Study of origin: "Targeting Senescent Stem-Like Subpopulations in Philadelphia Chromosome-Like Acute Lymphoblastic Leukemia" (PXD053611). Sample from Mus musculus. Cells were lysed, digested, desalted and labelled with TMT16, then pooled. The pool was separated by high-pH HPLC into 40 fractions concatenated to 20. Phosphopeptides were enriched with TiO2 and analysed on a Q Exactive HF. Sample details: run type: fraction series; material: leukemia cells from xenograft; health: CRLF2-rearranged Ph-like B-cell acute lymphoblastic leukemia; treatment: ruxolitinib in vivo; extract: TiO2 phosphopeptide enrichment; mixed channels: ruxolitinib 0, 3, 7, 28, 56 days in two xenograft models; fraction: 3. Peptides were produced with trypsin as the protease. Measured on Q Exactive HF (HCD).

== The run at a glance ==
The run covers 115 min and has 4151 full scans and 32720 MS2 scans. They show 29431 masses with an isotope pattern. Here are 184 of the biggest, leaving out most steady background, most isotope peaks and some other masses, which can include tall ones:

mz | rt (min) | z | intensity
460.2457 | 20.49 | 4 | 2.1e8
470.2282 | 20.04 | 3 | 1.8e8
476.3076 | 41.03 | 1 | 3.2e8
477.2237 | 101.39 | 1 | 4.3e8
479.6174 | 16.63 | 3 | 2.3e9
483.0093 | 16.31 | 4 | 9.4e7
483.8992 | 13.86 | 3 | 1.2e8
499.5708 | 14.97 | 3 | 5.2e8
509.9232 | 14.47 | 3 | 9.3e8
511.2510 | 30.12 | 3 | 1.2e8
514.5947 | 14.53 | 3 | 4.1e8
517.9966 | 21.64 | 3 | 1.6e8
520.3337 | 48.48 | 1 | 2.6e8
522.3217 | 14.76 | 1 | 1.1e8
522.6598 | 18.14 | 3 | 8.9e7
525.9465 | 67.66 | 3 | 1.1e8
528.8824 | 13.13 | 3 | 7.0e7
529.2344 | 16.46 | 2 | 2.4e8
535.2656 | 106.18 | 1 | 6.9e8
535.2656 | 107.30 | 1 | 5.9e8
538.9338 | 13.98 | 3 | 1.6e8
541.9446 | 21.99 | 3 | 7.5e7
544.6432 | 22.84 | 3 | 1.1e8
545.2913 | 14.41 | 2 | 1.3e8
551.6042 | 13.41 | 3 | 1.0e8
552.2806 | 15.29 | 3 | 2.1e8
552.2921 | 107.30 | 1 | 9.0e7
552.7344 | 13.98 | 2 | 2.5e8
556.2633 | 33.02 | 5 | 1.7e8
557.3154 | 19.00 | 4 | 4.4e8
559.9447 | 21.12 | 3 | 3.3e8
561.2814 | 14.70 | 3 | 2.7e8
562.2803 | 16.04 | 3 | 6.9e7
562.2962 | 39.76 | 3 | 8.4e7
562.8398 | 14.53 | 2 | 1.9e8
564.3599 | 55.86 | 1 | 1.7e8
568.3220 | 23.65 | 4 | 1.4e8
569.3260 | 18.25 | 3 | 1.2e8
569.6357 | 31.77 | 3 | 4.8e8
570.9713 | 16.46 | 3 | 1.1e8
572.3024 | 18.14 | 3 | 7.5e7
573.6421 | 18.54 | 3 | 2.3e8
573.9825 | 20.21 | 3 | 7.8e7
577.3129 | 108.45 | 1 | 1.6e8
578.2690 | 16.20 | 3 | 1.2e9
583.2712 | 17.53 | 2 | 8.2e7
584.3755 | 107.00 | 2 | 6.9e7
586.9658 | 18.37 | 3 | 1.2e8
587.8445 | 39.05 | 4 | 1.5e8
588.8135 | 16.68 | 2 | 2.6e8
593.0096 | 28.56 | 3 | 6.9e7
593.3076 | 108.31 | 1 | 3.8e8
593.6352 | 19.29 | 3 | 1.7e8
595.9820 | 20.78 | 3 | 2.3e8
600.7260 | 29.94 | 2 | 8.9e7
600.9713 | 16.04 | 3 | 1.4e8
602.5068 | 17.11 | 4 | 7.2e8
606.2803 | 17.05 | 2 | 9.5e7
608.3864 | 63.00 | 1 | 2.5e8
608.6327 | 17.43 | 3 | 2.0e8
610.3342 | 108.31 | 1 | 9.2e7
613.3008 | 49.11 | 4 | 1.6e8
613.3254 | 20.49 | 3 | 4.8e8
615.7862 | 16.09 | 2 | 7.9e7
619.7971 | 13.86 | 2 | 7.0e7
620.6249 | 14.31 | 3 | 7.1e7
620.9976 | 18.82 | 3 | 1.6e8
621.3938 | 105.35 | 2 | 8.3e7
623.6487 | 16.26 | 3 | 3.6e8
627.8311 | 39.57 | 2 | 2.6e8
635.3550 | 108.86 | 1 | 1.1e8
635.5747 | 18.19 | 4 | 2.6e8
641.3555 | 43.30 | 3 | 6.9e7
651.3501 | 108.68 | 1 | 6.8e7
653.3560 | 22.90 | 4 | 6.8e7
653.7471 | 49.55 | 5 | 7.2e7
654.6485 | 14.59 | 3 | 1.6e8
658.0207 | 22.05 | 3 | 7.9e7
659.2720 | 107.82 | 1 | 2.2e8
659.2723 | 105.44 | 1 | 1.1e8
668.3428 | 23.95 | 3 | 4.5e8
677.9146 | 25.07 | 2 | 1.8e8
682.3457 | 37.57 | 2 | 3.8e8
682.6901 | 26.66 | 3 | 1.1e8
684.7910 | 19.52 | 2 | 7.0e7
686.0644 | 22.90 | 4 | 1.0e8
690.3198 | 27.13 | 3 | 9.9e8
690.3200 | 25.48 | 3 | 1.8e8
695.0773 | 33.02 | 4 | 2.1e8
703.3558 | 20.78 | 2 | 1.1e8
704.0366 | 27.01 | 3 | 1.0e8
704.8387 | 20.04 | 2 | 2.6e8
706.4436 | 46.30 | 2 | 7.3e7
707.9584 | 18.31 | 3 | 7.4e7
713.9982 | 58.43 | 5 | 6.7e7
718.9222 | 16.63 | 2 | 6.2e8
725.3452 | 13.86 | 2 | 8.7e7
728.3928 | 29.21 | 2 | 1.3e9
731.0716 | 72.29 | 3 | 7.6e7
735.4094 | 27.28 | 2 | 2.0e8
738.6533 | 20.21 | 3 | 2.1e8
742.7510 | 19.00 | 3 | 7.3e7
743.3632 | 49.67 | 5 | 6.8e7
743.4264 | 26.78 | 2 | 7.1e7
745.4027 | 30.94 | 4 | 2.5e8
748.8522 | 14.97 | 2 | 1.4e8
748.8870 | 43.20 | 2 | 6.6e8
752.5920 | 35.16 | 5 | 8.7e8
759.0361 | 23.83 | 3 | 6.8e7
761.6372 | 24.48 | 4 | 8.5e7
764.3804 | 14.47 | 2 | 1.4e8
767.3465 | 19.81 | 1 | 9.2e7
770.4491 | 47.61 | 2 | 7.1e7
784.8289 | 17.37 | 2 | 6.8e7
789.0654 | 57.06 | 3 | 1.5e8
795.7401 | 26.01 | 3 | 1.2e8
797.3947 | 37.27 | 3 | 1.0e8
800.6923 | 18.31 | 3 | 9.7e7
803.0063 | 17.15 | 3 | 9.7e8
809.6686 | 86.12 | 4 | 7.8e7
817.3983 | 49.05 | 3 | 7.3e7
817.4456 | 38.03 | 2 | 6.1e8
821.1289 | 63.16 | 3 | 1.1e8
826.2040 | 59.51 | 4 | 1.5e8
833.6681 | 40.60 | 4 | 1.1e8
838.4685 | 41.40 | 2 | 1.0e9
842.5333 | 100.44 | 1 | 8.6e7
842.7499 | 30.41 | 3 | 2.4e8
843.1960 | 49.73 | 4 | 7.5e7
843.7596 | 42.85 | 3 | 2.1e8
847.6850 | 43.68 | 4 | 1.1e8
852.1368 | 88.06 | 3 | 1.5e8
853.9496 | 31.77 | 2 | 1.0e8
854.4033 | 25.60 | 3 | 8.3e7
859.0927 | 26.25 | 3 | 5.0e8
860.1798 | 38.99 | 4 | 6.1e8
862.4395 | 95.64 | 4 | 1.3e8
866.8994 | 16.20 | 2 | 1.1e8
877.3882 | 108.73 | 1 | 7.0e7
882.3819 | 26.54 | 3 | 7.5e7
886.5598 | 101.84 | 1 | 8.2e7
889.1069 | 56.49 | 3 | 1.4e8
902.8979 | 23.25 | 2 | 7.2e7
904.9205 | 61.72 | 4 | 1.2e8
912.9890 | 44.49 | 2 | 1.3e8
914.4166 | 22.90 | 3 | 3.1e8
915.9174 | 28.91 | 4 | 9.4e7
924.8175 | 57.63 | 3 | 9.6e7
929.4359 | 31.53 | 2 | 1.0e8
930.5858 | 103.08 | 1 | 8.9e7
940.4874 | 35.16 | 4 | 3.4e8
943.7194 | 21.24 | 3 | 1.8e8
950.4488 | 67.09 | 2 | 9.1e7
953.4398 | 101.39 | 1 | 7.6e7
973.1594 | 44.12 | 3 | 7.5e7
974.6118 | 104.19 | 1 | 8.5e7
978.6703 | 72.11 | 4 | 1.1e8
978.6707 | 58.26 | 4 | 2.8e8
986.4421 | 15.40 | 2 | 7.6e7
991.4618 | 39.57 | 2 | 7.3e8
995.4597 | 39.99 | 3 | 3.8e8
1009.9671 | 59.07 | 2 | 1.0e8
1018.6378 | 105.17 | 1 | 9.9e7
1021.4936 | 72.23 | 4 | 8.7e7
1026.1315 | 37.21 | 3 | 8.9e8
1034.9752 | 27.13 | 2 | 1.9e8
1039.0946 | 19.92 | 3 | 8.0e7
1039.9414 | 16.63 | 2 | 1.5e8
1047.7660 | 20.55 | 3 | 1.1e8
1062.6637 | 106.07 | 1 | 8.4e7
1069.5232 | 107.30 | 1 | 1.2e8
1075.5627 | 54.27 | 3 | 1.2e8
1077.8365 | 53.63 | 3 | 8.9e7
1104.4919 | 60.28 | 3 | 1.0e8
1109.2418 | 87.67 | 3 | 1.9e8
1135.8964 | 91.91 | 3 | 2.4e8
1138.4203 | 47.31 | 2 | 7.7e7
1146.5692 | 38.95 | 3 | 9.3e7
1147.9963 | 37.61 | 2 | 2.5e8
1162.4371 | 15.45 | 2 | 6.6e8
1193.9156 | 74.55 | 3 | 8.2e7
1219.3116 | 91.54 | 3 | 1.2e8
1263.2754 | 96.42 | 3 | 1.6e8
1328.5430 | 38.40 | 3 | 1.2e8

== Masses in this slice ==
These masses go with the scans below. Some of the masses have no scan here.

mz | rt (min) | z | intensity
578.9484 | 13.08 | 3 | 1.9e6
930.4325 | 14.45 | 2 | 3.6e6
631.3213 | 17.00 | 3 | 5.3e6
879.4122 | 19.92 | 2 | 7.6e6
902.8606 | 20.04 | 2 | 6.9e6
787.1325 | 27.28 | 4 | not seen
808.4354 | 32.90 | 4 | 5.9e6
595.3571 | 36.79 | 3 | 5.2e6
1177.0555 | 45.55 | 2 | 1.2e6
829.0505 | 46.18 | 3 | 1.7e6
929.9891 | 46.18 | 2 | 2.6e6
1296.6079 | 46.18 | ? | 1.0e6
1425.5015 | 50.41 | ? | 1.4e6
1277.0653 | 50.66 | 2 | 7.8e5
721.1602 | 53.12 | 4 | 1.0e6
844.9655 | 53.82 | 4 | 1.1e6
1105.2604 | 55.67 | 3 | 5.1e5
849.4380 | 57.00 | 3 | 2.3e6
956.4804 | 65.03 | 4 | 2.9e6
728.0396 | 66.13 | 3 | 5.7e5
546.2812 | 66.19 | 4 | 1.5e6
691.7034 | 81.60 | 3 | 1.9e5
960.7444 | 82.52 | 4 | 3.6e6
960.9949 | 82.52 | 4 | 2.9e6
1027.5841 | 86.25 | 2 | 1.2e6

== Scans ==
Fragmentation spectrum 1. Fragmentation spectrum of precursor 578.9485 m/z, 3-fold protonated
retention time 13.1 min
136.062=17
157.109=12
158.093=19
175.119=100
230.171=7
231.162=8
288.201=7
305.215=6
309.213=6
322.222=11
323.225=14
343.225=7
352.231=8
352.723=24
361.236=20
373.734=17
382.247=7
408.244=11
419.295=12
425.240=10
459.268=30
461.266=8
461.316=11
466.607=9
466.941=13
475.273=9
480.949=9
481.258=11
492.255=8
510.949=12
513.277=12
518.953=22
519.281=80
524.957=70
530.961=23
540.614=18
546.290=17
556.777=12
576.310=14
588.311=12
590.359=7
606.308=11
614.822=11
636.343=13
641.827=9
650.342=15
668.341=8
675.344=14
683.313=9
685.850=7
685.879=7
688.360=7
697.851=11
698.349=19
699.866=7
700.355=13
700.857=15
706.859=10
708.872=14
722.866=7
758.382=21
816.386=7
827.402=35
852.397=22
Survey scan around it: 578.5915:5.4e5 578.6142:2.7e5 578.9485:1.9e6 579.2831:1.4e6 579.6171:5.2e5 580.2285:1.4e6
Rank 1: (+304.21)-RERS(+79.97)M(+15.99)SENAVR
Match probability: 0.95
Could also be: -
Peak identities: [(157.109, "y1-H2O"), (158.093, "y1-NH3"), (175.119, "y1"), (231.162, "b1²⁺"), (305.215, "whole tag"), (373.734, "b3²⁺"), (408.244, "b4-H3PO4²⁺"), (459.268, "y4"), (461.316, "b1"), (546.290, "p-H3PO4³⁺"), (588.311, "y5"), (590.359, "b2"), (675.344, "y6"), (758.382, "y7-CH4SO")]

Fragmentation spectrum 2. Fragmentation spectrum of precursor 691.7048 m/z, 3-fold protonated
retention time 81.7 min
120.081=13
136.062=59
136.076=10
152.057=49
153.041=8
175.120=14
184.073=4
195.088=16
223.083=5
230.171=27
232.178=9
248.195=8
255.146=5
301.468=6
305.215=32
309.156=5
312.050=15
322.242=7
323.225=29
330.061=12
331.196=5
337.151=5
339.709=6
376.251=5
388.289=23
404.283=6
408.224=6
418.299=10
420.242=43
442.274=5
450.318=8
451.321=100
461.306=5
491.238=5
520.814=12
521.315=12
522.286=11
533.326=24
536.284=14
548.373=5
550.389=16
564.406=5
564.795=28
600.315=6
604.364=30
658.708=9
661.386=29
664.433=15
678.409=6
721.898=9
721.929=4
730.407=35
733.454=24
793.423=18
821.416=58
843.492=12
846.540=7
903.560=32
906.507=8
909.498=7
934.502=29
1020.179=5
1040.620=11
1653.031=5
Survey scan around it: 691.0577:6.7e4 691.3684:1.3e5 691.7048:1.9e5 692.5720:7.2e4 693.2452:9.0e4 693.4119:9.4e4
Rank 1: (+304.21)-DLAGC(+57.02)IHGLS(+79.97)NVK(+304.21) as its M+1 isotope
Match probability: 0.99
Could also be: -
Peak identities: [(195.088, "int HG"), (305.215, "whole tag"), (420.242, "b1"), (451.321, "y1"), (520.814, "y7-H3PO4²⁺"), (521.315, "y7-H3PO4²⁺ iso1"), (533.326, "b2"), (536.284, "b7²⁺"), (550.389, "y2"), (564.795, "b8²⁺"), (604.364, "b3"), (658.708, "p-H3PO4³⁺"), (661.386, "b4"), (664.433, "y3"), (733.454, "y4-H3PO4"), (793.423, "a5"), (821.416, "b5"), (846.540, "y5-H3PO4"), (903.560, "y6-H3PO4"), (906.507, "a6"), (934.502, "b6"), (1040.620, "y7-H3PO4")]

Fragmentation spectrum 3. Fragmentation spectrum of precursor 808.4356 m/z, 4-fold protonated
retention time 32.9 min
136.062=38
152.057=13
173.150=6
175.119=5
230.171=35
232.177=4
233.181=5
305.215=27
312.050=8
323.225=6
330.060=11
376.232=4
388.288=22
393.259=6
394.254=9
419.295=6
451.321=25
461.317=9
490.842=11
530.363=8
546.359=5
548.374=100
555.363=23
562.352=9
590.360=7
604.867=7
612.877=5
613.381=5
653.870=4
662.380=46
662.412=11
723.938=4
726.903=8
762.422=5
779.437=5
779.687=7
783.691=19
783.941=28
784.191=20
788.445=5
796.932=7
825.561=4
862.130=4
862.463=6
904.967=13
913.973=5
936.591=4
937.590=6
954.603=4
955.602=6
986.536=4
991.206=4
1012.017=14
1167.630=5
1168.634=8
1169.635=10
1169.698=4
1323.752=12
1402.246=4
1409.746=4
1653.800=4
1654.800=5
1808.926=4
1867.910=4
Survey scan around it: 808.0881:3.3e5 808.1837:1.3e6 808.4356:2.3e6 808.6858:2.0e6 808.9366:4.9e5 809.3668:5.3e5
Rank 1: (+304.21)-REGK(+304.21)EDEAS(+79.97)TDVDEK(+304.21)PK(+304.21) as its M+1 isotope
Match probability: 0.95
Could also be: (+304.21)-REGK(+304.21)EDEAST(+79.97)DVDEK(+304.21)PK(+304.21) as its M+1 isotope, 0.05
These differ only in where the modification sits.
Peak identities, assuming the first: [(305.215, "whole tag"), (451.321, "y1"), (461.317, "b1"), (490.842, "y3²⁺"), (530.363, "y2-H2O"), (546.359, "y4-H2O²⁺"), (548.374, "y2"), (555.363, "y4²⁺"), (562.352, "int K(+304.21)E"), (590.360, "b2"), (604.867, "b5²⁺"), (612.877, "y5²⁺"), (613.381, "y5²⁺ iso1"), (653.870, "b6-NH3²⁺"), (662.380, "b6²⁺"), (662.412, "y6²⁺"), (726.903, "b7²⁺"), (762.422, "b8²⁺"), (783.691, "p-H3PO4⁴⁺"), (783.941, "p-H3PO4⁴⁺ iso1"), (784.191, "p-H3PO4⁴⁺ iso2"), (796.932, "b9-H3PO4²⁺"), (904.967, "b11-H3PO4²⁺"), (1012.017, "b13-H3PO4²⁺"), (1323.752, "b6"), (1808.926, "b11-H3PO4")]

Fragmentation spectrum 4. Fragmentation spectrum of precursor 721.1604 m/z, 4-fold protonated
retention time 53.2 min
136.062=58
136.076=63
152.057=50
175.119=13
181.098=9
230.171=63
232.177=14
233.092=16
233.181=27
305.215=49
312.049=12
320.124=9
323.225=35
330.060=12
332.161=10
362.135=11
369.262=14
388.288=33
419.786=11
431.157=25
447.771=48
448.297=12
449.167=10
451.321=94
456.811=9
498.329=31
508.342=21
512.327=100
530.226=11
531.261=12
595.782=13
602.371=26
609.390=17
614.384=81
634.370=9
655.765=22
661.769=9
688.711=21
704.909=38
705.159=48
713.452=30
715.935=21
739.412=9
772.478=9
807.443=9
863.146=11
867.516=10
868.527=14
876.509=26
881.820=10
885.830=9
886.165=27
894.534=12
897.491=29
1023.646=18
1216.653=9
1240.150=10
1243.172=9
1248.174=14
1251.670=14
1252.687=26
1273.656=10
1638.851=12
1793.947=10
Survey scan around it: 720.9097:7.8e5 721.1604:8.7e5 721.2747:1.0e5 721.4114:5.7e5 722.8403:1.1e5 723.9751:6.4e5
Rank 1: (+304.21)-K(+304.21)TGQPM(+15.99)INLYTDRETGK(+304.21) as its M+1 isotope
Match probability: 0.90
Could also be: (+304.21)-K(+304.21)TGQP(+15.99)MINLYTDRETGK(+304.21) as its M+1 isotope, 0.05
These differ only in where the modification sits.
Peak identities, assuming the first: [(136.076, "immonium Y"), (305.215, "whole tag"), (369.262, "b1²⁺"), (419.786, "b2²⁺"), (447.771, "y5²⁺"), (448.297, "b3²⁺"), (451.321, "y1"), (508.342, "y2"), (512.327, "b4²⁺"), (609.390, "y3"), (634.370, "b6²⁺"), (704.909, "p-CH4SO⁴⁺"), (705.159, "p-CH4SO⁴⁺ iso1"), (807.443, "y11²⁺"), (894.534, "y5"), (1023.646, "b4")]

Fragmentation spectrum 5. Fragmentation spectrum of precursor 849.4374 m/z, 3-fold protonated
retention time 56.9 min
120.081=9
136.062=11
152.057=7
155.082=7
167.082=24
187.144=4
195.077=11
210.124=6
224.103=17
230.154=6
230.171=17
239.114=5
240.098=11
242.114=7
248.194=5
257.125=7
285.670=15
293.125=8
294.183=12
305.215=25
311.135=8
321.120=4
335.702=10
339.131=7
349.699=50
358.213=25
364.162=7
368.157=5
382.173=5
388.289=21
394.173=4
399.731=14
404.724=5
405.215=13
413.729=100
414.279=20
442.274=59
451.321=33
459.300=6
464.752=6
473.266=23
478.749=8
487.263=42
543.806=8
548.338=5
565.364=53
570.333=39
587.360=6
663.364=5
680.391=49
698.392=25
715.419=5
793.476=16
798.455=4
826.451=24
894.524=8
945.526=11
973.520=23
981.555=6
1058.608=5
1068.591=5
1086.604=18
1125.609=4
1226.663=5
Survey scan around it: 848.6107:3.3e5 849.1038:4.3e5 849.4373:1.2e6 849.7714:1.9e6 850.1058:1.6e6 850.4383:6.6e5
Rank 1: (+304.21)-HQQQFLAS(+79.97)PGSSTIDNK(+304.21)
Match probability: 0.98
Could also be: -
Peak identities: [(120.081, "immonium F"), (155.082, "int PG"), (224.103, "int PGS-H2O"), (242.114, "int PGS"), (257.125, "int QQ"), (285.670, "b2²⁺"), (305.215, "whole tag"), (349.699, "b3²⁺"), (404.724, "b4-H2O²⁺"), (405.215, "b4-NH3²⁺"), (413.729, "b4²⁺"), (414.279, "a1"), (442.274, "b1"), (451.321, "y1"), (478.749, "b5-NH3²⁺"), (487.263, "b5²⁺"), (543.806, "b6²⁺"), (548.338, "y2-NH3"), (565.364, "y2"), (570.333, "b2"), (663.364, "y3-NH3"), (680.391, "y3"), (698.392, "b3"), (793.476, "y4"), (798.455, "a4"), (826.451, "b4"), (894.524, "y5"), (945.526, "a5"), (973.520, "b5"), (981.555, "y6"), (1058.608, "a6"), (1068.591, "y7"), (1086.604, "b6"), (1125.609, "y8"), (1226.663, "b8-H3PO4")]

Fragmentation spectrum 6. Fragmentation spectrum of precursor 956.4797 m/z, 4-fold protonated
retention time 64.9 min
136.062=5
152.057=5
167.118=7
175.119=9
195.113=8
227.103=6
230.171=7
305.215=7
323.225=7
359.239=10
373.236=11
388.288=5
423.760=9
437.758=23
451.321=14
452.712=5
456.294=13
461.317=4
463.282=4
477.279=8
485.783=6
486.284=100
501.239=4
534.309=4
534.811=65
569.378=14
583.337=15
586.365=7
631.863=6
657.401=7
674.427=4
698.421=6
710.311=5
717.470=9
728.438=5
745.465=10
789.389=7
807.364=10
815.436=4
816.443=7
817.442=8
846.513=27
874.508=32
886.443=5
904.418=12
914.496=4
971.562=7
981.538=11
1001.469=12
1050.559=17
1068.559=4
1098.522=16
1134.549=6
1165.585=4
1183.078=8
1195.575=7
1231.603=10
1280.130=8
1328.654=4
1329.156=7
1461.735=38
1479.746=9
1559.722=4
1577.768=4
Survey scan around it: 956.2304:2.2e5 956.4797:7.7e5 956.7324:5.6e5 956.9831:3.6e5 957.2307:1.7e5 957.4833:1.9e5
Rank 1: (+304.21)-RAAAAEPPPPPPPPPREDDPAQDS(+79.97)GPEELPLAR as its M+1 isotope
Match probability: 0.99
Could also be: -
Peak identities: [(167.118, "int PP-CO"), (175.119, "y1"), (195.113, "int PP"), (227.103, "int EP"), (305.215, "whole tag"), (359.239, "y3"), (373.236, "b5²⁺"), (437.758, "b6²⁺"), (456.294, "y4"), (461.317, "b1"), (477.279, "b7-H2O²⁺"), (486.284, "b7²⁺"), (534.811, "b8²⁺"), (569.378, "y5"), (583.337, "b9²⁺"), (586.365, "b3-NH3"), (631.863, "b10²⁺"), (657.401, "b4-NH3"), (674.427, "b4"), (698.421, "y6"), (710.311, "int PPREDD"), (717.470, "a5"), (728.438, "b5-NH3"), (745.465, "b5"), (846.513, "a6"), (874.508, "b6"), (971.562, "b7"), (981.538, "y9"), (1050.559, "y10-H3PO4"), (1134.549, "y21-H3PO4²⁺"), (1165.585, "y11-H3PO4"), (1183.078, "y22-H3PO4²⁺"), (1231.603, "y23-H3PO4²⁺"), (1280.130, "y24-H3PO4²⁺"), (1461.735, "y14-H3PO4"), (1559.722, "y14")]

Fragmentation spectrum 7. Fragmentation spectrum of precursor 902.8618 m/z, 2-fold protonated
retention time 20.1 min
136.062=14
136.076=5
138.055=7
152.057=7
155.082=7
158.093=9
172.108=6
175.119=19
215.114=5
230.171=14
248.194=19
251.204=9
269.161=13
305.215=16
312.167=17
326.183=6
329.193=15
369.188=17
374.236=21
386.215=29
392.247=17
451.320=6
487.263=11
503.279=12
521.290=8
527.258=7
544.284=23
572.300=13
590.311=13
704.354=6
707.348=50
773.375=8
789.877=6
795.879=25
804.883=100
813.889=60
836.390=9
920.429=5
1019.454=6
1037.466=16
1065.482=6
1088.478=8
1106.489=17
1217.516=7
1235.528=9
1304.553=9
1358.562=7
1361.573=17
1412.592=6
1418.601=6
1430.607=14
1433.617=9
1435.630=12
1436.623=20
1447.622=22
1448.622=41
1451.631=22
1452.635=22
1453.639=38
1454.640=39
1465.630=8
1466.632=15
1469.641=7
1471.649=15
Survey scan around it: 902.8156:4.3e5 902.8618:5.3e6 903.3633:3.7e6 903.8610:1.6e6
Rank 1: (+304.21)-S(+79.97)ESGGS(+79.97)EYGTGPGR
Match probability: 0.50
Could also be: (+304.21)-SES(+79.97)GGS(+79.97)EYGTGPGR, 0.45
These differ only in where the modification sits.
Peak identities, assuming the first: [(136.076, "immonium Y"), (158.093, "y1-NH3"), (175.119, "y1"), (215.114, "y2-NH3"), (305.215, "whole tag"), (312.167, "y3-NH3"), (329.193, "y3"), (369.188, "y4-NH3"), (386.215, "y4"), (487.263, "y5"), (503.279, "b2-H3PO4"), (527.258, "y6-NH3"), (544.284, "y6"), (590.311, "b3-H3PO4"), (704.354, "b5-H3PO4"), (707.348, "y7"), (836.390, "y8"), (1019.454, "y11-H3PO4"), (1106.489, "y12-H3PO4"), (1235.528, "y13-H3PO4")]

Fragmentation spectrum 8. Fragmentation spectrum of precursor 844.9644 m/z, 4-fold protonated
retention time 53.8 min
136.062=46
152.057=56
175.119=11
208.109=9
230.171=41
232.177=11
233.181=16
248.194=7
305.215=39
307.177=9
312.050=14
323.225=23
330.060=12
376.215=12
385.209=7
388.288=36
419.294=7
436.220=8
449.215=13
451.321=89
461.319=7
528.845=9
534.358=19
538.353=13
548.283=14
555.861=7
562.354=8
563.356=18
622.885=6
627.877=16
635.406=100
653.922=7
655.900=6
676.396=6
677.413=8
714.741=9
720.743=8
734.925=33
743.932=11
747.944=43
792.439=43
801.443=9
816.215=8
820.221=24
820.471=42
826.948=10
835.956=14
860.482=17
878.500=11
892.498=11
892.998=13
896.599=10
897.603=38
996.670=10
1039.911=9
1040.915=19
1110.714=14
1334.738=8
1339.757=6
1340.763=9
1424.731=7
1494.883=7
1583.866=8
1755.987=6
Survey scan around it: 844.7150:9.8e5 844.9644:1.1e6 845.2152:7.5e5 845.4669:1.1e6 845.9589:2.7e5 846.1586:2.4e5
Rank 1: (+304.21)-RK(+304.21)YS(+79.97)EVDDSLPSGGEK(+304.21)PSK(+304.21) as its M+1 isotope
Match probability: 0.99
Could also be: -
Peak identities: [(305.215, "whole tag"), (385.209, "int SLPS"), (451.321, "y1"), (461.319, "b1"), (528.845, "b3²⁺"), (534.358, "y4²⁺"), (538.353, "y2"), (562.354, "int EK(+304.21)"), (563.356, "b4-H3PO4²⁺"), (627.877, "b5-H3PO4²⁺"), (635.406, "y3"), (655.900, "y7²⁺"), (676.396, "int GGEK(+304.21)"), (677.413, "b6-H3PO4²⁺"), (734.925, "b7-H3PO4²⁺"), (747.944, "y9²⁺"), (792.439, "b8-H3PO4²⁺"), (820.221, "p-H3PO4⁴⁺"), (820.471, "p-H3PO4⁴⁺ iso1"), (835.956, "b9-H3PO4²⁺"), (860.482, "int PSGGEK(+304.21)"), (892.498, "b10-H3PO4²⁺"), (892.998, "b10-H3PO4²⁺ iso1"), (1494.883, "y9"), (1583.866, "b8-H3PO4")]

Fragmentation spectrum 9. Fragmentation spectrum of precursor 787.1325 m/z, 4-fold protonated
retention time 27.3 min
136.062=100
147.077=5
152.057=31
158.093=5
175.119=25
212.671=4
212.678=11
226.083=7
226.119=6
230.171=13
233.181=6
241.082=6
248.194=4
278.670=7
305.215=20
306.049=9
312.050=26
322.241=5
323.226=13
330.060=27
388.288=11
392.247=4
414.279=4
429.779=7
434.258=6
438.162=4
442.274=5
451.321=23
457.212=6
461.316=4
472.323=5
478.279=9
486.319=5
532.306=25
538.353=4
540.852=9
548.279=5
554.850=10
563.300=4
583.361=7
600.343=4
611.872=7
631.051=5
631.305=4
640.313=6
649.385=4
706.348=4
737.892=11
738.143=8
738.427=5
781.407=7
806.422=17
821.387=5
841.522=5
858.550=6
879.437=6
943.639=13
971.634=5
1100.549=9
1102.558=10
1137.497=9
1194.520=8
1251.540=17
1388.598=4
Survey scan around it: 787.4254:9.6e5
Rank 1: (+304.21)-RVLGQLHGGPSS(+79.97)C(+57.02)SATGTNRSDQYGR
Match probability: 0.35
Could also be: (+304.21)-RVLGQLHGGPS(+79.97)SC(+57.02)SATGTNRSDQYGR, 0.25; (+304.21)-RVLGQLHGGPSSC(+57.02)SATGTNRS(+79.97)DQYGR, 0.10; (+304.21)-RVLGQLHGGPSSC(+57.02)S(+79.97)ATGTNRSDQYGR, 0.05
These differ only in where the modification sits.
Peak identities, assuming the first: [(158.093, "y1-NH3"), (175.119, "y1"), (305.215, "whole tag"), (429.779, "b5²⁺"), (461.316, "b1"), (486.319, "b6²⁺"), (554.850, "b7²⁺"), (583.361, "b8²⁺"), (611.872, "b9²⁺"), (631.305, "b15³⁺"), (738.427, "b12-H3PO4²⁺"), (841.522, "b5-NH3"), (858.550, "b5"), (943.639, "a6"), (971.634, "b6")]

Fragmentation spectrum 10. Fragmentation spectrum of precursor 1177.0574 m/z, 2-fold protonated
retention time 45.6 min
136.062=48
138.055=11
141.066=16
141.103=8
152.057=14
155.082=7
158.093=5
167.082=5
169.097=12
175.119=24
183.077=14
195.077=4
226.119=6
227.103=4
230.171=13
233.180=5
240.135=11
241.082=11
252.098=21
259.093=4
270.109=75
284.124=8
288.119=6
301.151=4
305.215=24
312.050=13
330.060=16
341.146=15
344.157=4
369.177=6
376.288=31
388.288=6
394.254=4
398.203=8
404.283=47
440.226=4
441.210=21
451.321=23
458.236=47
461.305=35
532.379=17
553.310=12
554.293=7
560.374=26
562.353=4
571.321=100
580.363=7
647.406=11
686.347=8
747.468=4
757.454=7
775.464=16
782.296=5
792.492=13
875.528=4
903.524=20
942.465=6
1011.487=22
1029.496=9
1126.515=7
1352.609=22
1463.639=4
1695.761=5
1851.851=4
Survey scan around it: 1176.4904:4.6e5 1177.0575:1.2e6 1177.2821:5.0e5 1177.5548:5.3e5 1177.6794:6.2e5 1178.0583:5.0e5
Rank 1: (+304.21)-VGVSQQPEDS(+79.97)QQDLPGER
Match probability: 0.99
Could also be: -
Peak identities: [(155.082, "int PG"), (158.093, "y1-NH3"), (175.119, "y1"), (226.119, "int QP"), (227.103, "int PE"), (284.124, "int PGE"), (305.215, "whole tag"), (344.157, "y3-NH3"), (376.288, "a1"), (404.283, "b1"), (440.226, "y4-H2O"), (441.210, "y4-NH3"), (458.236, "y4"), (461.305, "b2"), (532.379, "a3"), (553.310, "y5-H2O"), (554.293, "y5-NH3"), (560.374, "b3"), (571.321, "y5"), (647.406, "b4"), (686.347, "y6"), (747.468, "a5"), (757.454, "b5-H2O"), (775.464, "b5"), (875.528, "a6"), (903.524, "b6"), (942.465, "y8"), (1011.487, "y9-H3PO4"), (1126.515, "y10-H3PO4"), (1352.609, "y12-H3PO4"), (1695.761, "y15-H3PO4"), (1851.851, "y17-H3PO4")]

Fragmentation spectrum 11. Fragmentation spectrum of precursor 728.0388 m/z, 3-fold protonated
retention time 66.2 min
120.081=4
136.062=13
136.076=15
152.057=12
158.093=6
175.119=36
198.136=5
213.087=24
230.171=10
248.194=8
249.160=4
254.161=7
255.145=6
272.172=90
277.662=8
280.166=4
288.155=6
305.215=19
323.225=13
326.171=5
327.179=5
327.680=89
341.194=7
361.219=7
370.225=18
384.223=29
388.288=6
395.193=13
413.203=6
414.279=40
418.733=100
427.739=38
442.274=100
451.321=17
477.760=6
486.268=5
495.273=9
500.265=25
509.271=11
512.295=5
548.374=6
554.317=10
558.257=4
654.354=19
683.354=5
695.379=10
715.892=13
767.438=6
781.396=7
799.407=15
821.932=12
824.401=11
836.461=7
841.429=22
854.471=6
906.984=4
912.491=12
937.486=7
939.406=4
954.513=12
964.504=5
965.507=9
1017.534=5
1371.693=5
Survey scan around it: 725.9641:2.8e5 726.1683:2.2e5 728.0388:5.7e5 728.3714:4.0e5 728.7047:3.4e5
Rank 1: (+304.21)-HPDISYILGTEGRS(+79.97)PR
Match probability: 0.99
Could also be: -
Peak identities: [(136.076, "immonium Y"), (158.093, "y1-NH3"), (175.119, "y1"), (213.087, "int PD"), (254.161, "y2-H2O"), (255.145, "y2-NH3"), (272.172, "y2"), (277.662, "y5-H3PO4²⁺"), (305.215, "whole tag"), (326.171, "int PDI"), (327.680, "b3²⁺"), (341.194, "y3-H3PO4"), (384.223, "b4²⁺"), (413.203, "int PDIS"), (414.279, "a1"), (418.733, "b5-H2O²⁺"), (427.739, "b5²⁺"), (442.274, "b1"), (477.760, "y9-H3PO4²⁺"), (500.265, "b6-H2O²⁺"), (509.271, "b6²⁺"), (554.317, "y5-H3PO4"), (654.354, "b3"), (683.354, "y6-H3PO4"), (695.379, "p-H3PO4³⁺"), (715.892, "y13-H3PO4²⁺"), (767.438, "b4"), (821.932, "y15-H3PO4²⁺"), (836.461, "b5-H2O"), (841.429, "y8-H3PO4"), (854.471, "b5"), (906.984, "b14-H3PO4²⁺"), (939.406, "y8"), (954.513, "y9-H3PO4"), (1017.534, "b6")]

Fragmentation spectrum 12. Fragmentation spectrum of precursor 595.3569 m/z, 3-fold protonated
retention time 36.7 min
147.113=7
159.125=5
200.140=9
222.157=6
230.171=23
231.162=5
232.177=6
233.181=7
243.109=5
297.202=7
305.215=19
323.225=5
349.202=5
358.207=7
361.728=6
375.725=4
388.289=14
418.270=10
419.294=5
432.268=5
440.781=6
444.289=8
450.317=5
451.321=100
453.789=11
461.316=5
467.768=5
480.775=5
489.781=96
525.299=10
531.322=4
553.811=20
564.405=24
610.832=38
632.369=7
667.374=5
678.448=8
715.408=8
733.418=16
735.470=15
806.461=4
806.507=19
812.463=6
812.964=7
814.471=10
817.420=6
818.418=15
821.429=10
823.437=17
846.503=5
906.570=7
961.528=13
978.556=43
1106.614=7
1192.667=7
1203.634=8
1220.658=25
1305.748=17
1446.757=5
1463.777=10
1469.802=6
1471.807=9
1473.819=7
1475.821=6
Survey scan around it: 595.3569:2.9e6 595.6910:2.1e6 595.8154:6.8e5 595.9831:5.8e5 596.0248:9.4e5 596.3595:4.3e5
Rank 1: (+304.21)-RSTTLDAGNIK(+304.21)
Match probability: 0.99
Could also be: -
Peak identities: [(231.162, "b1²⁺"), (243.109, "int AGN"), (305.215, "whole tag"), (375.725, "b4²⁺"), (432.268, "b5²⁺"), (451.321, "y1"), (461.316, "b1"), (480.775, "b6-H2O²⁺"), (489.781, "b6²⁺"), (525.299, "b7²⁺"), (531.322, "b2-NH3"), (553.811, "b8²⁺"), (564.405, "y2"), (610.832, "b9²⁺"), (632.369, "b3-NH3"), (667.374, "b10²⁺"), (678.448, "y3"), (733.418, "b4-NH3"), (735.470, "y4"), (806.507, "y5"), (846.503, "b5-NH3"), (961.528, "b6-NH3"), (978.556, "b6"), (1106.614, "b8"), (1192.667, "a9"), (1203.634, "b9-NH3"), (1220.658, "b9")]

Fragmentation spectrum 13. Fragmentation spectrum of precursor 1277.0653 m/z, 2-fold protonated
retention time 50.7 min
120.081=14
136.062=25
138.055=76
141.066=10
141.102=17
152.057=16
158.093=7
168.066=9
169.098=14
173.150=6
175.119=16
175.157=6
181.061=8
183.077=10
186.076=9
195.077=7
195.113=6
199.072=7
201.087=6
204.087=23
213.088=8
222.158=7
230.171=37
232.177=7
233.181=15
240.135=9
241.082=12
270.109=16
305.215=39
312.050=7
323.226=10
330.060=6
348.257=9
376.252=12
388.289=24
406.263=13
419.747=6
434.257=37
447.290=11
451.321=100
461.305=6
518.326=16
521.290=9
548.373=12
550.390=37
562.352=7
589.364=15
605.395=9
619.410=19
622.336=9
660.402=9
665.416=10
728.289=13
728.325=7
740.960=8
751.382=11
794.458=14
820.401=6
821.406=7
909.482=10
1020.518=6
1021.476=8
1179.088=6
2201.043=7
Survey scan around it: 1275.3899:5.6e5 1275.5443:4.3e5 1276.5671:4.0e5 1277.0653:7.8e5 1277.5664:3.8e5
Rank 1: (+304.21)-ESTES(+79.97)SNT(+79.97)TIEDEDVK(+304.21) as its M+1 isotope
Match probability: 0.35
Could also be: (+304.21)-ESTES(+79.97)SNTT(+79.97)IEDEDVK(+304.21) as its M+1 isotope, 0.35; (+304.21)-ESTESS(+79.97)NTT(+79.97)IEDEDVK(+304.21) as its M+1 isotope, 0.10; (+304.21)-ESTESS(+79.97)NT(+79.97)TIEDEDVK(+304.21) as its M+1 isotope, 0.10
These differ only in where the modification sits.
Peak identities, assuming the first: [(305.215, "whole tag"), (406.263, "a1"), (434.257, "b1"), (451.321, "y1"), (521.290, "b2"), (550.390, "y2"), (622.336, "b3"), (665.416, "y3"), (751.382, "b4"), (794.458, "y4"), (820.401, "b5-H3PO4"), (821.406, "b5-H3PO4 iso1"), (909.482, "y5"), (1020.518, "y6-H2O"), (1021.476, "b7-H3PO4")]

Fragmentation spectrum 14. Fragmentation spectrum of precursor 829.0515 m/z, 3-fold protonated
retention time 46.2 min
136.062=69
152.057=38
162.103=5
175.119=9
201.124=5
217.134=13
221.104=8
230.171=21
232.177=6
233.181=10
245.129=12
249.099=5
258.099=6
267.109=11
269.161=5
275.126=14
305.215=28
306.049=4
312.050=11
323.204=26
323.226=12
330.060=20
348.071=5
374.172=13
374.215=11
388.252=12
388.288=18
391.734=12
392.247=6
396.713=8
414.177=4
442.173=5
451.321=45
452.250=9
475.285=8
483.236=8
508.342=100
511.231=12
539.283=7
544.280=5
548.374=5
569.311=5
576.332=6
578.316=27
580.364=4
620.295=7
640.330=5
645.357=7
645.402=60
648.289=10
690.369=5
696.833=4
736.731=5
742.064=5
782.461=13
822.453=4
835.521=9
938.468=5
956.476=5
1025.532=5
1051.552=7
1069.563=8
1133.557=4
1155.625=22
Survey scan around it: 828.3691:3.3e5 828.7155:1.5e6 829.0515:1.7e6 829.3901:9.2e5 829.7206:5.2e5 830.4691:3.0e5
Rank 1: (+304.21)-M(+15.99)STS(+79.97)QNS(+79.97)IPFEHHGK(+304.21) as its M+1 isotope
Match probability: 0.75
Could also be: (+304.21)-M(+15.99)ST(+79.97)S(+79.97)QNSIPFEHHGK(+304.21) as its M+1 isotope, 0.05
These differ only in where the modification sits.
Peak identities, assuming the first: [(305.215, "whole tag"), (323.204, "y3²⁺"), (374.172, "int PFE"), (391.734, "y4²⁺"), (414.177, "int FEH"), (451.321, "y1"), (452.250, "b1"), (475.285, "b2-CH4SO"), (508.342, "y2"), (511.231, "int PFEH"), (539.283, "b2"), (569.311, "y7-H2O²⁺"), (576.332, "b3-CH4SO"), (578.316, "y7²⁺"), (640.330, "b3"), (645.402, "y3"), (648.289, "int PFEHH"), (782.461, "y4"), (1155.625, "y7")]

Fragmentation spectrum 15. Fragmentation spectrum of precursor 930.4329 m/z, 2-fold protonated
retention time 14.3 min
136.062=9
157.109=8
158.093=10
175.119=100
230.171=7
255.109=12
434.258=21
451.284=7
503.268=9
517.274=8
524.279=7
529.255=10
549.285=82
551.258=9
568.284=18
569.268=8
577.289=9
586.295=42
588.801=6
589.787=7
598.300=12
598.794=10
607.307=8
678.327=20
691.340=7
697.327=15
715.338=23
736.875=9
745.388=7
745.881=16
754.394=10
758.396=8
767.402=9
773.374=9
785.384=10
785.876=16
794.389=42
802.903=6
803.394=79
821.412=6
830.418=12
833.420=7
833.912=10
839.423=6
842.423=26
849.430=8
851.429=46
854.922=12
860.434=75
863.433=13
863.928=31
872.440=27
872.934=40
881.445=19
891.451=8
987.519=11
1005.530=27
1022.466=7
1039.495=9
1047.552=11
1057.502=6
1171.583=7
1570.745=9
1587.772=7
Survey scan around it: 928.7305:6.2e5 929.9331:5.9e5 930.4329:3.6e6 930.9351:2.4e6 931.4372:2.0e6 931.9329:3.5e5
Rank 1: (+304.21)-EDEGRRES(+79.97)INDR
Match probability: 0.99
Could also be: -
Peak identities: [(157.109, "y1-H2O"), (158.093, "y1-NH3"), (175.119, "y1"), (434.258, "b1"), (517.274, "y4"), (524.279, "b6²⁺"), (549.285, "b2"), (586.295, "y5-H3PO4"), (588.801, "b7²⁺"), (607.307, "y10-H3PO4²⁺"), (678.327, "b3"), (715.338, "y6-H3PO4"), (736.875, "b10-H3PO4²⁺"), (794.389, "b11-H3PO4²⁺"), (881.445, "p-H3PO4²⁺"), (891.451, "b5"), (1047.552, "b6"), (1587.772, "b11-H3PO4")]

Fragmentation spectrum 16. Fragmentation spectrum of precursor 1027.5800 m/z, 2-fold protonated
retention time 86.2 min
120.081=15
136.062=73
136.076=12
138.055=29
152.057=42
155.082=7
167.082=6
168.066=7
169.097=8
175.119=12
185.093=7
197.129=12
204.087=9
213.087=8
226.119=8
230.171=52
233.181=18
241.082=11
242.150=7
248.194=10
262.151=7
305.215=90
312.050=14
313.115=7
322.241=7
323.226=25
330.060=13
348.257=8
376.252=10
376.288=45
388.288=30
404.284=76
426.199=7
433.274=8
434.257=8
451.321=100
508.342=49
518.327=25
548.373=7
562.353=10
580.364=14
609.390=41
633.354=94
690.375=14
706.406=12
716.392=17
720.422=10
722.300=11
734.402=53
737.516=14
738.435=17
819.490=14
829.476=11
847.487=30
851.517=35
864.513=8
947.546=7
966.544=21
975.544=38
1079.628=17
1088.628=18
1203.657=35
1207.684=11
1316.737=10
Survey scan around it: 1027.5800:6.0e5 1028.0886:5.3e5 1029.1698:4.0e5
Rank 1: (+304.21)-VNDTIQIDLETGK(+304.21)
Match probability: 0.90
Could also be: -
Peak identities: [(242.150, "int IQ"), (305.215, "whole tag"), (376.288, "a1"), (404.284, "b1"), (451.321, "y1"), (508.342, "y2"), (518.327, "b2"), (609.390, "y3"), (633.354, "b3"), (706.406, "a4"), (716.392, "b4-H2O"), (720.422, "y4-H2O"), (734.402, "b4"), (738.435, "y4"), (819.490, "a5"), (829.476, "b5-H2O"), (847.487, "b5"), (851.517, "y5"), (947.546, "a6"), (966.544, "y6"), (975.544, "b6"), (1079.628, "y7"), (1088.628, "b7"), (1203.657, "b8"), (1207.684, "y8"), (1316.737, "b9")]

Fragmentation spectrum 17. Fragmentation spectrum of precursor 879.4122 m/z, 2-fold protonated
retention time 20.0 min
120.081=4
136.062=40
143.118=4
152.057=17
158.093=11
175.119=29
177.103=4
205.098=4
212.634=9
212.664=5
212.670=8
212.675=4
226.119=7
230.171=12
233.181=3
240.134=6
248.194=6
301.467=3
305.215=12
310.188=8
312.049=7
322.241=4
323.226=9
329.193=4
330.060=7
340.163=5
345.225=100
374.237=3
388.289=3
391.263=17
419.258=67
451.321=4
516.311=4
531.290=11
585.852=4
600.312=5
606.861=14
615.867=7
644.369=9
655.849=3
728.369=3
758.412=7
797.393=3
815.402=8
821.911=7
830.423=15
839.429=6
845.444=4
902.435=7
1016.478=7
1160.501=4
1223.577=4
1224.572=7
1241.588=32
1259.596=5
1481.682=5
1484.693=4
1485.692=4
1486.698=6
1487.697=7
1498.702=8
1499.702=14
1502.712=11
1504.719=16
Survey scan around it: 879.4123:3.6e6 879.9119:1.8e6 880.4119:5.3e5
Rank 1: (+304.21)-NPQNSSQS(+79.97)ADGLR
Match probability: 0.95
Could also be: -
Peak identities: [(158.093, "y1-NH3"), (175.119, "y1"), (226.119, "int PQ"), (305.215, "whole tag"), (340.163, "int PQN"), (345.225, "y3"), (391.263, "a1"), (419.258, "b1"), (516.311, "b2"), (531.290, "y5"), (600.312, "y6-H3PO4"), (644.369, "b3"), (728.369, "y7-H3PO4"), (758.412, "b4"), (815.402, "y8-H3PO4"), (830.423, "p-H3PO4²⁺"), (845.444, "b5"), (902.435, "y9-H3PO4"), (1016.478, "y10-H3PO4"), (1241.588, "y12-H3PO4")]

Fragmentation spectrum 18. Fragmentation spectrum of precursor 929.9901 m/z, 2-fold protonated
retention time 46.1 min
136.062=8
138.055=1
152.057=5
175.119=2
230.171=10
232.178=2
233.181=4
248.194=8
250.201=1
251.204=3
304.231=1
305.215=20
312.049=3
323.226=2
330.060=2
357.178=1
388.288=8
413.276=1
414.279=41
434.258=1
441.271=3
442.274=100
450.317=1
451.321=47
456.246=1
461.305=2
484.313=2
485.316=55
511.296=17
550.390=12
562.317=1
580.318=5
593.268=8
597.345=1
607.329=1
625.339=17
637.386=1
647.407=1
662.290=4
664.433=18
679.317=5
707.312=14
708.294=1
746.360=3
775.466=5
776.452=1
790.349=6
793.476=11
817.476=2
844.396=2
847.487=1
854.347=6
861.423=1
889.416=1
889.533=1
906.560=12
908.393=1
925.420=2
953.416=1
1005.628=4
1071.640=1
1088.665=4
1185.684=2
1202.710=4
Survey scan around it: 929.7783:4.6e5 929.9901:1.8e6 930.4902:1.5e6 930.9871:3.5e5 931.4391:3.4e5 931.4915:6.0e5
Rank 1: (+304.21)-EFGFS(+79.97)LENVK(+304.21) as its M+1 isotope
Match probability: 0.40
Could also be: (+304.21)-EFGFS(+79.97)ELNVK(+304.21) as its M+1 isotope, 0.30
Two adjacent residues could be the other way round.
Peak identities, assuming the first: [(305.215, "whole tag"), (357.178, "int LEN"), (434.258, "b1"), (451.321, "y1"), (456.246, "int LENV"), (550.390, "y2"), (647.407, "y3-NH3"), (664.433, "y3"), (775.466, "y4-H2O"), (776.452, "y4-NH3"), (793.476, "y4"), (889.533, "y5-NH3"), (906.560, "y5")]

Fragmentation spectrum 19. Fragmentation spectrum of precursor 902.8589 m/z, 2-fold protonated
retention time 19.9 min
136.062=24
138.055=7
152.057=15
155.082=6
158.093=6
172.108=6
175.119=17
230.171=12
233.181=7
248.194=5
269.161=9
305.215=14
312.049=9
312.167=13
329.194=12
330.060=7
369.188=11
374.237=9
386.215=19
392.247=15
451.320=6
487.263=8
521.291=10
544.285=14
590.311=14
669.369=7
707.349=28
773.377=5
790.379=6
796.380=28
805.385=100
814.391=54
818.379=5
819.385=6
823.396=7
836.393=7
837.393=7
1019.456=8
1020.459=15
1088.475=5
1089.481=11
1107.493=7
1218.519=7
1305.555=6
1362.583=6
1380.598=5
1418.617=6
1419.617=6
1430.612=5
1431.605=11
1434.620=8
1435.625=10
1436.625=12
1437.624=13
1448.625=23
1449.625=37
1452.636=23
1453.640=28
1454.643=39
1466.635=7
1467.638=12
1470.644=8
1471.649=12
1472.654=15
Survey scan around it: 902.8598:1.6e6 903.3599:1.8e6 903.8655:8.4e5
Rank 1: (+304.21)-SES(+79.97)GGS(+79.97)EYGTGPGR
Match probability: 0.99
Could also be: -
Peak identities: [(158.093, "y1-NH3"), (175.119, "y1"), (305.215, "whole tag"), (312.167, "y3-NH3"), (329.194, "y3"), (369.188, "y4-NH3"), (386.215, "y4"), (392.247, "b1"), (487.263, "y5"), (521.291, "b2"), (544.285, "y6"), (590.311, "b3-H3PO4"), (707.349, "y7"), (818.379, "y8-H2O"), (836.393, "y8"), (837.393, "y8 iso1"), (1019.456, "y11-H3PO4")]

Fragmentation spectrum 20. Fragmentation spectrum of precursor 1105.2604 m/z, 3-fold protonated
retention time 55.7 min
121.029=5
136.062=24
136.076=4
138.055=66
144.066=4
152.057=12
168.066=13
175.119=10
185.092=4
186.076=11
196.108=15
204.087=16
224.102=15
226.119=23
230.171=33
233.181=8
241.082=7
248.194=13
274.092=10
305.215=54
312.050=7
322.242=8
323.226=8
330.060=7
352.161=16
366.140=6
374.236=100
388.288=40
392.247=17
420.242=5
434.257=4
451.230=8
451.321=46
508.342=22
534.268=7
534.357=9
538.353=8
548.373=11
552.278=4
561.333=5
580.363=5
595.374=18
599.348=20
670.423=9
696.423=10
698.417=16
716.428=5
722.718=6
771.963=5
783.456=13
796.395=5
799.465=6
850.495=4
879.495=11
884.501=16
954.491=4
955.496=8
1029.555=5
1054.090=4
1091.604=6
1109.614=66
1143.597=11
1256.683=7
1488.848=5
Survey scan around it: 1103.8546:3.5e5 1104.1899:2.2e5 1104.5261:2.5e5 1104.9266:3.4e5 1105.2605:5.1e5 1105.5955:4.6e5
Rank 1: (+304.21)-S(+79.97)PQVTTENITTNTK(+304.21)PQTSTSGK(+304.21) as its M+1 isotope
Match probability: 0.98
Could also be: -
Peak identities: [(305.215, "whole tag"), (451.321, "y1"), (508.342, "y2"), (595.374, "y3"), (599.348, "b3-H3PO4"), (696.423, "y4"), (698.417, "b4-H3PO4"), (783.456, "y5"), (796.395, "b4"), (799.465, "b5-H3PO4"), (884.501, "y6"), (1029.555, "b7-H3PO4"), (1091.604, "y8-H2O"), (1109.614, "y8"), (1143.597, "b8-H3PO4"), (1256.683, "b9-H3PO4")]

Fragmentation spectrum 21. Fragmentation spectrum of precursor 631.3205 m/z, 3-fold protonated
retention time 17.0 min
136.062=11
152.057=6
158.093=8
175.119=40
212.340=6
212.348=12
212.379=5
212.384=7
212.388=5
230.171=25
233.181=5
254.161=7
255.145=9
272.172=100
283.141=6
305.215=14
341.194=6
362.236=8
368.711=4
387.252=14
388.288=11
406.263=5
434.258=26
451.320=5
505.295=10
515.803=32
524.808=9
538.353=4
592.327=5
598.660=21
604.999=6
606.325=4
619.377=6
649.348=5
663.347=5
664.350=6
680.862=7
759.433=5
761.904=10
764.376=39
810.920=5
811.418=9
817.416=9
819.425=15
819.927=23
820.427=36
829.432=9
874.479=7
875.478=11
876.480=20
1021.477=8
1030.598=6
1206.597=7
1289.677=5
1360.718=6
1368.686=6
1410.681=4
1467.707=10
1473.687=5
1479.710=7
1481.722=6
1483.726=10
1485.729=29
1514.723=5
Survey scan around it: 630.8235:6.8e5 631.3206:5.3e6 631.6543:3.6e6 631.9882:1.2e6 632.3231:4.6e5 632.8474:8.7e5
Rank 1: (+304.21)-EASGDAGEK(+304.21)S(+79.97)PR
Match probability: 0.99
Could also be: -
Peak identities: [(158.093, "y1-NH3"), (175.119, "y1"), (254.161, "y2-H2O"), (255.145, "y2-NH3"), (272.172, "y2"), (305.215, "whole tag"), (341.194, "y3-H3PO4"), (387.252, "y4-H3PO4²⁺"), (406.263, "a1"), (434.258, "b1"), (505.295, "b2"), (515.803, "y7-H3PO4²⁺"), (592.327, "b3"), (598.660, "p-H3PO4³⁺"), (619.377, "int GEK(+304.21)"), (649.348, "b4"), (680.862, "y11-H3PO4²⁺"), (761.904, "b10-H3PO4²⁺"), (764.376, "b5"), (1021.477, "b8"), (1030.598, "y7-H3PO4"), (1289.677, "y10-H3PO4"), (1360.718, "y11-H3PO4")]

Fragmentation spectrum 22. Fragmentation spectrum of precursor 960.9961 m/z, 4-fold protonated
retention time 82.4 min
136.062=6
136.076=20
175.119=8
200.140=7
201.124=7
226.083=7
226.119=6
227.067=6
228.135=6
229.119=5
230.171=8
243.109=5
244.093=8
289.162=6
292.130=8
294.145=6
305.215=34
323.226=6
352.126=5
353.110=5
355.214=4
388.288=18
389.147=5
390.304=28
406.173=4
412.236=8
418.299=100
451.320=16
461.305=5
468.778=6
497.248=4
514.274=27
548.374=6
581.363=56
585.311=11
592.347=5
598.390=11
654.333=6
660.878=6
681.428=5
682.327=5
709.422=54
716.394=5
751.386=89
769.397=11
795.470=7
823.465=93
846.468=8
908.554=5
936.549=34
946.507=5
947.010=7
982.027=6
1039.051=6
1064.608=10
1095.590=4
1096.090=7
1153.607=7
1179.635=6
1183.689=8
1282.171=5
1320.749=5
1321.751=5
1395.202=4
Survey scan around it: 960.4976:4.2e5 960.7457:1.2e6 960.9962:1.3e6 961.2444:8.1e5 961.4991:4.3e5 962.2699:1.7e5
Rank 1: (+304.21)-IYQNIQDGSLDLDAAESGVQHK(+304.21)PS(+79.97)APQGGR as its M+1 isotope
Match probability: 0.90
Could also be: -
Peak identities: [(136.076, "immonium Y"), (175.119, "y1"), (200.140, "int NI-CO"), (201.124, "int SL"), (226.119, "int PQ"), (228.135, "int NI"), (229.119, "int LD"), (243.109, "int QN"), (244.093, "int QD"), (289.162, "y3"), (292.130, "int YQ"), (305.215, "whole tag"), (390.304, "a1"), (406.173, "int YQN"), (418.299, "b1"), (497.248, "y5-NH3"), (514.274, "y5"), (581.363, "b2"), (585.311, "y6"), (592.347, "y9-H3PO4²⁺"), (654.333, "y7-H3PO4"), (660.878, "y10-H3PO4²⁺"), (681.428, "a3"), (709.422, "b3"), (751.386, "y8-H3PO4"), (795.470, "a4"), (823.465, "b4"), (846.468, "y14-H3PO4²⁺"), (908.554, "a5"), (936.549, "b5"), (946.507, "y16-H3PO4²⁺"), (947.010, "y16-H3PO4²⁺ iso1"), (982.027, "y17-H3PO4²⁺"), (1064.608, "b6"), (1096.090, "y19-H3PO4²⁺"), (1153.607, "y20-H3PO4²⁺"), (1179.635, "b7"), (1183.689, "y9-H3PO4"), (1282.171, "y23-H3PO4²⁺"), (1320.749, "y10-H3PO4"), (1321.751, "y10-H3PO4 iso1")]

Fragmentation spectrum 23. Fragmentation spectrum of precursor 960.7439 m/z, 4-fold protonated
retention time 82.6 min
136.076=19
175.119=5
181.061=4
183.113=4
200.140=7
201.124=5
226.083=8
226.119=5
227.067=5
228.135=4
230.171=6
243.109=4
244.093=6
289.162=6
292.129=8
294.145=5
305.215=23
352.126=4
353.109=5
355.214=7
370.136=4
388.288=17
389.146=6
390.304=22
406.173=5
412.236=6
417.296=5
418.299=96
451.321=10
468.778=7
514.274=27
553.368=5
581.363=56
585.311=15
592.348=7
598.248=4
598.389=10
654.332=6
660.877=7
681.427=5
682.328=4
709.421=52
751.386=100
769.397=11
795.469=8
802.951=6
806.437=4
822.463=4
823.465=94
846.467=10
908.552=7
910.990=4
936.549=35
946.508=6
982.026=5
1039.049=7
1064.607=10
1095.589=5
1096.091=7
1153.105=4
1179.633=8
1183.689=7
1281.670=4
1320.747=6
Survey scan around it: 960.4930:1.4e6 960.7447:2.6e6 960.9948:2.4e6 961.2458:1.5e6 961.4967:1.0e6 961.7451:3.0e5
Rank 1: (+304.21)-IYQNIQDGSLDLNAAESGVQHK(+304.21)PS(+79.97)APQGGR as its M+1 isotope
Match probability: 0.90
Could also be: -
Peak identities: [(136.076, "immonium Y"), (175.119, "y1"), (183.113, "int SL-H2O"), (200.140, "int NI-CO"), (201.124, "int SL"), (226.119, "int PQ"), (228.135, "int NI"), (243.109, "int QN"), (244.093, "int QD"), (289.162, "y3"), (292.129, "int YQ"), (305.215, "whole tag"), (390.304, "a1"), (406.173, "int YQN"), (418.299, "b1"), (514.274, "y5"), (553.368, "a2"), (581.363, "b2"), (585.311, "y6"), (592.348, "y9-H3PO4²⁺"), (654.332, "y7-H3PO4"), (660.877, "y10-H3PO4²⁺"), (681.427, "a3"), (709.421, "b3"), (751.386, "y8-H3PO4"), (795.469, "a4"), (802.951, "y13-H3PO4²⁺"), (806.437, "b4-NH3"), (823.465, "b4"), (846.467, "y14-H3PO4²⁺"), (908.552, "a5"), (910.990, "y15-H3PO4²⁺"), (936.549, "b5"), (946.508, "y16-H3PO4²⁺"), (982.026, "y17-H3PO4²⁺"), (1039.049, "y18-H3PO4²⁺"), (1064.607, "b6"), (1095.589, "y19-H3PO4²⁺"), (1096.091, "y19-H3PO4²⁺ iso1"), (1153.105, "y20-H3PO4²⁺"), (1179.633, "b7"), (1183.689, "y9-H3PO4"), (1281.670, "y9"), (1320.747, "y10-H3PO4")]

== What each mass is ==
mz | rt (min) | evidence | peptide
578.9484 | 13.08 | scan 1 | (+304.21)-RERS(+79.97)M(+15.99)SENAVR
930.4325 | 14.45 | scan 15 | (+304.21)-EDEGRRES(+79.97)INDR
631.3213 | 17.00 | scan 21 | (+304.21)-EASGDAGEK(+304.21)S(+79.97)PR
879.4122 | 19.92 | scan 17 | (+304.21)-NPQNSSQS(+79.97)ADGLR
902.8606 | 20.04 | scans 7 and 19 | (+304.21)-SES(+79.97)GGS(+79.97)EYGTGPGR
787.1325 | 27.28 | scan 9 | (+304.21)-RVLGQLHGGPSS(+79.97)C(+57.02)SATGTNRSDQYGR (only a guess)
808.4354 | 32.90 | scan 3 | (+304.21)-REGK(+304.21)EDEAS(+79.97)TDVDEK(+304.21)PK(+304.21) as its M+1 isotope (site uncertain)
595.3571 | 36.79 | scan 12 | (+304.21)-RSTTLDAGNIK(+304.21)
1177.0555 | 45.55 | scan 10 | (+304.21)-VGVSQQPEDS(+79.97)QQDLPGER
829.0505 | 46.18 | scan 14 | (+304.21)-M(+15.99)STS(+79.97)QNS(+79.97)IPFEHHGK(+304.21) as its M+1 isotope (site uncertain)
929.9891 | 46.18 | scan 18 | (+304.21)-EFGFS(+79.97)LENVK(+304.21) as its M+1 isotope (only a guess)
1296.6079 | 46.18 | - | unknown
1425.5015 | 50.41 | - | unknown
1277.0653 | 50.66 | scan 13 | (+304.21)-ESTES(+79.97)SNT(+79.97)TIEDEDVK(+304.21) as its M+1 isotope (site uncertain)
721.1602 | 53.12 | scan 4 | (+304.21)-K(+304.21)TGQPM(+15.99)INLYTDRETGK(+304.21) as its M+1 isotope (site uncertain)
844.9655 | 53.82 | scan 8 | (+304.21)-RK(+304.21)YS(+79.97)EVDDSLPSGGEK(+304.21)PSK(+304.21) as its M+1 isotope
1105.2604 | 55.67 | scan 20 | (+304.21)-S(+79.97)PQVTTENITTNTK(+304.21)PQTSTSGK(+304.21) as its M+1 isotope
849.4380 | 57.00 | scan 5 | (+304.21)-HQQQFLAS(+79.97)PGSSTIDNK(+304.21)
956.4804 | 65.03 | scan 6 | (+304.21)-RAAAAEPPPPPPPPPREDDPAQDS(+79.97)GPEELPLAR as its M+1 isotope
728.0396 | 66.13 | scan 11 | (+304.21)-HPDISYILGTEGRS(+79.97)PR
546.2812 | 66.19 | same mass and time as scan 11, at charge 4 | (+304.21)-HPDISYILGTEGRS(+79.97)PR
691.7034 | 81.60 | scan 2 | (+304.21)-DLAGC(+57.02)IHGLS(+79.97)NVK(+304.21) as its M+1 isotope
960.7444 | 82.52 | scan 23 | (+304.21)-IYQNIQDGSLDLNAAESGVQHK(+304.21)PS(+79.97)APQGGR as its M+1 isotope
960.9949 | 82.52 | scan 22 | (+304.21)-IYQNIQDGSLDLDAAESGVQHK(+304.21)PS(+79.97)APQGGR as its M+1 isotope
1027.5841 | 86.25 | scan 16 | (+304.21)-VNDTIQIDLETGK(+304.21)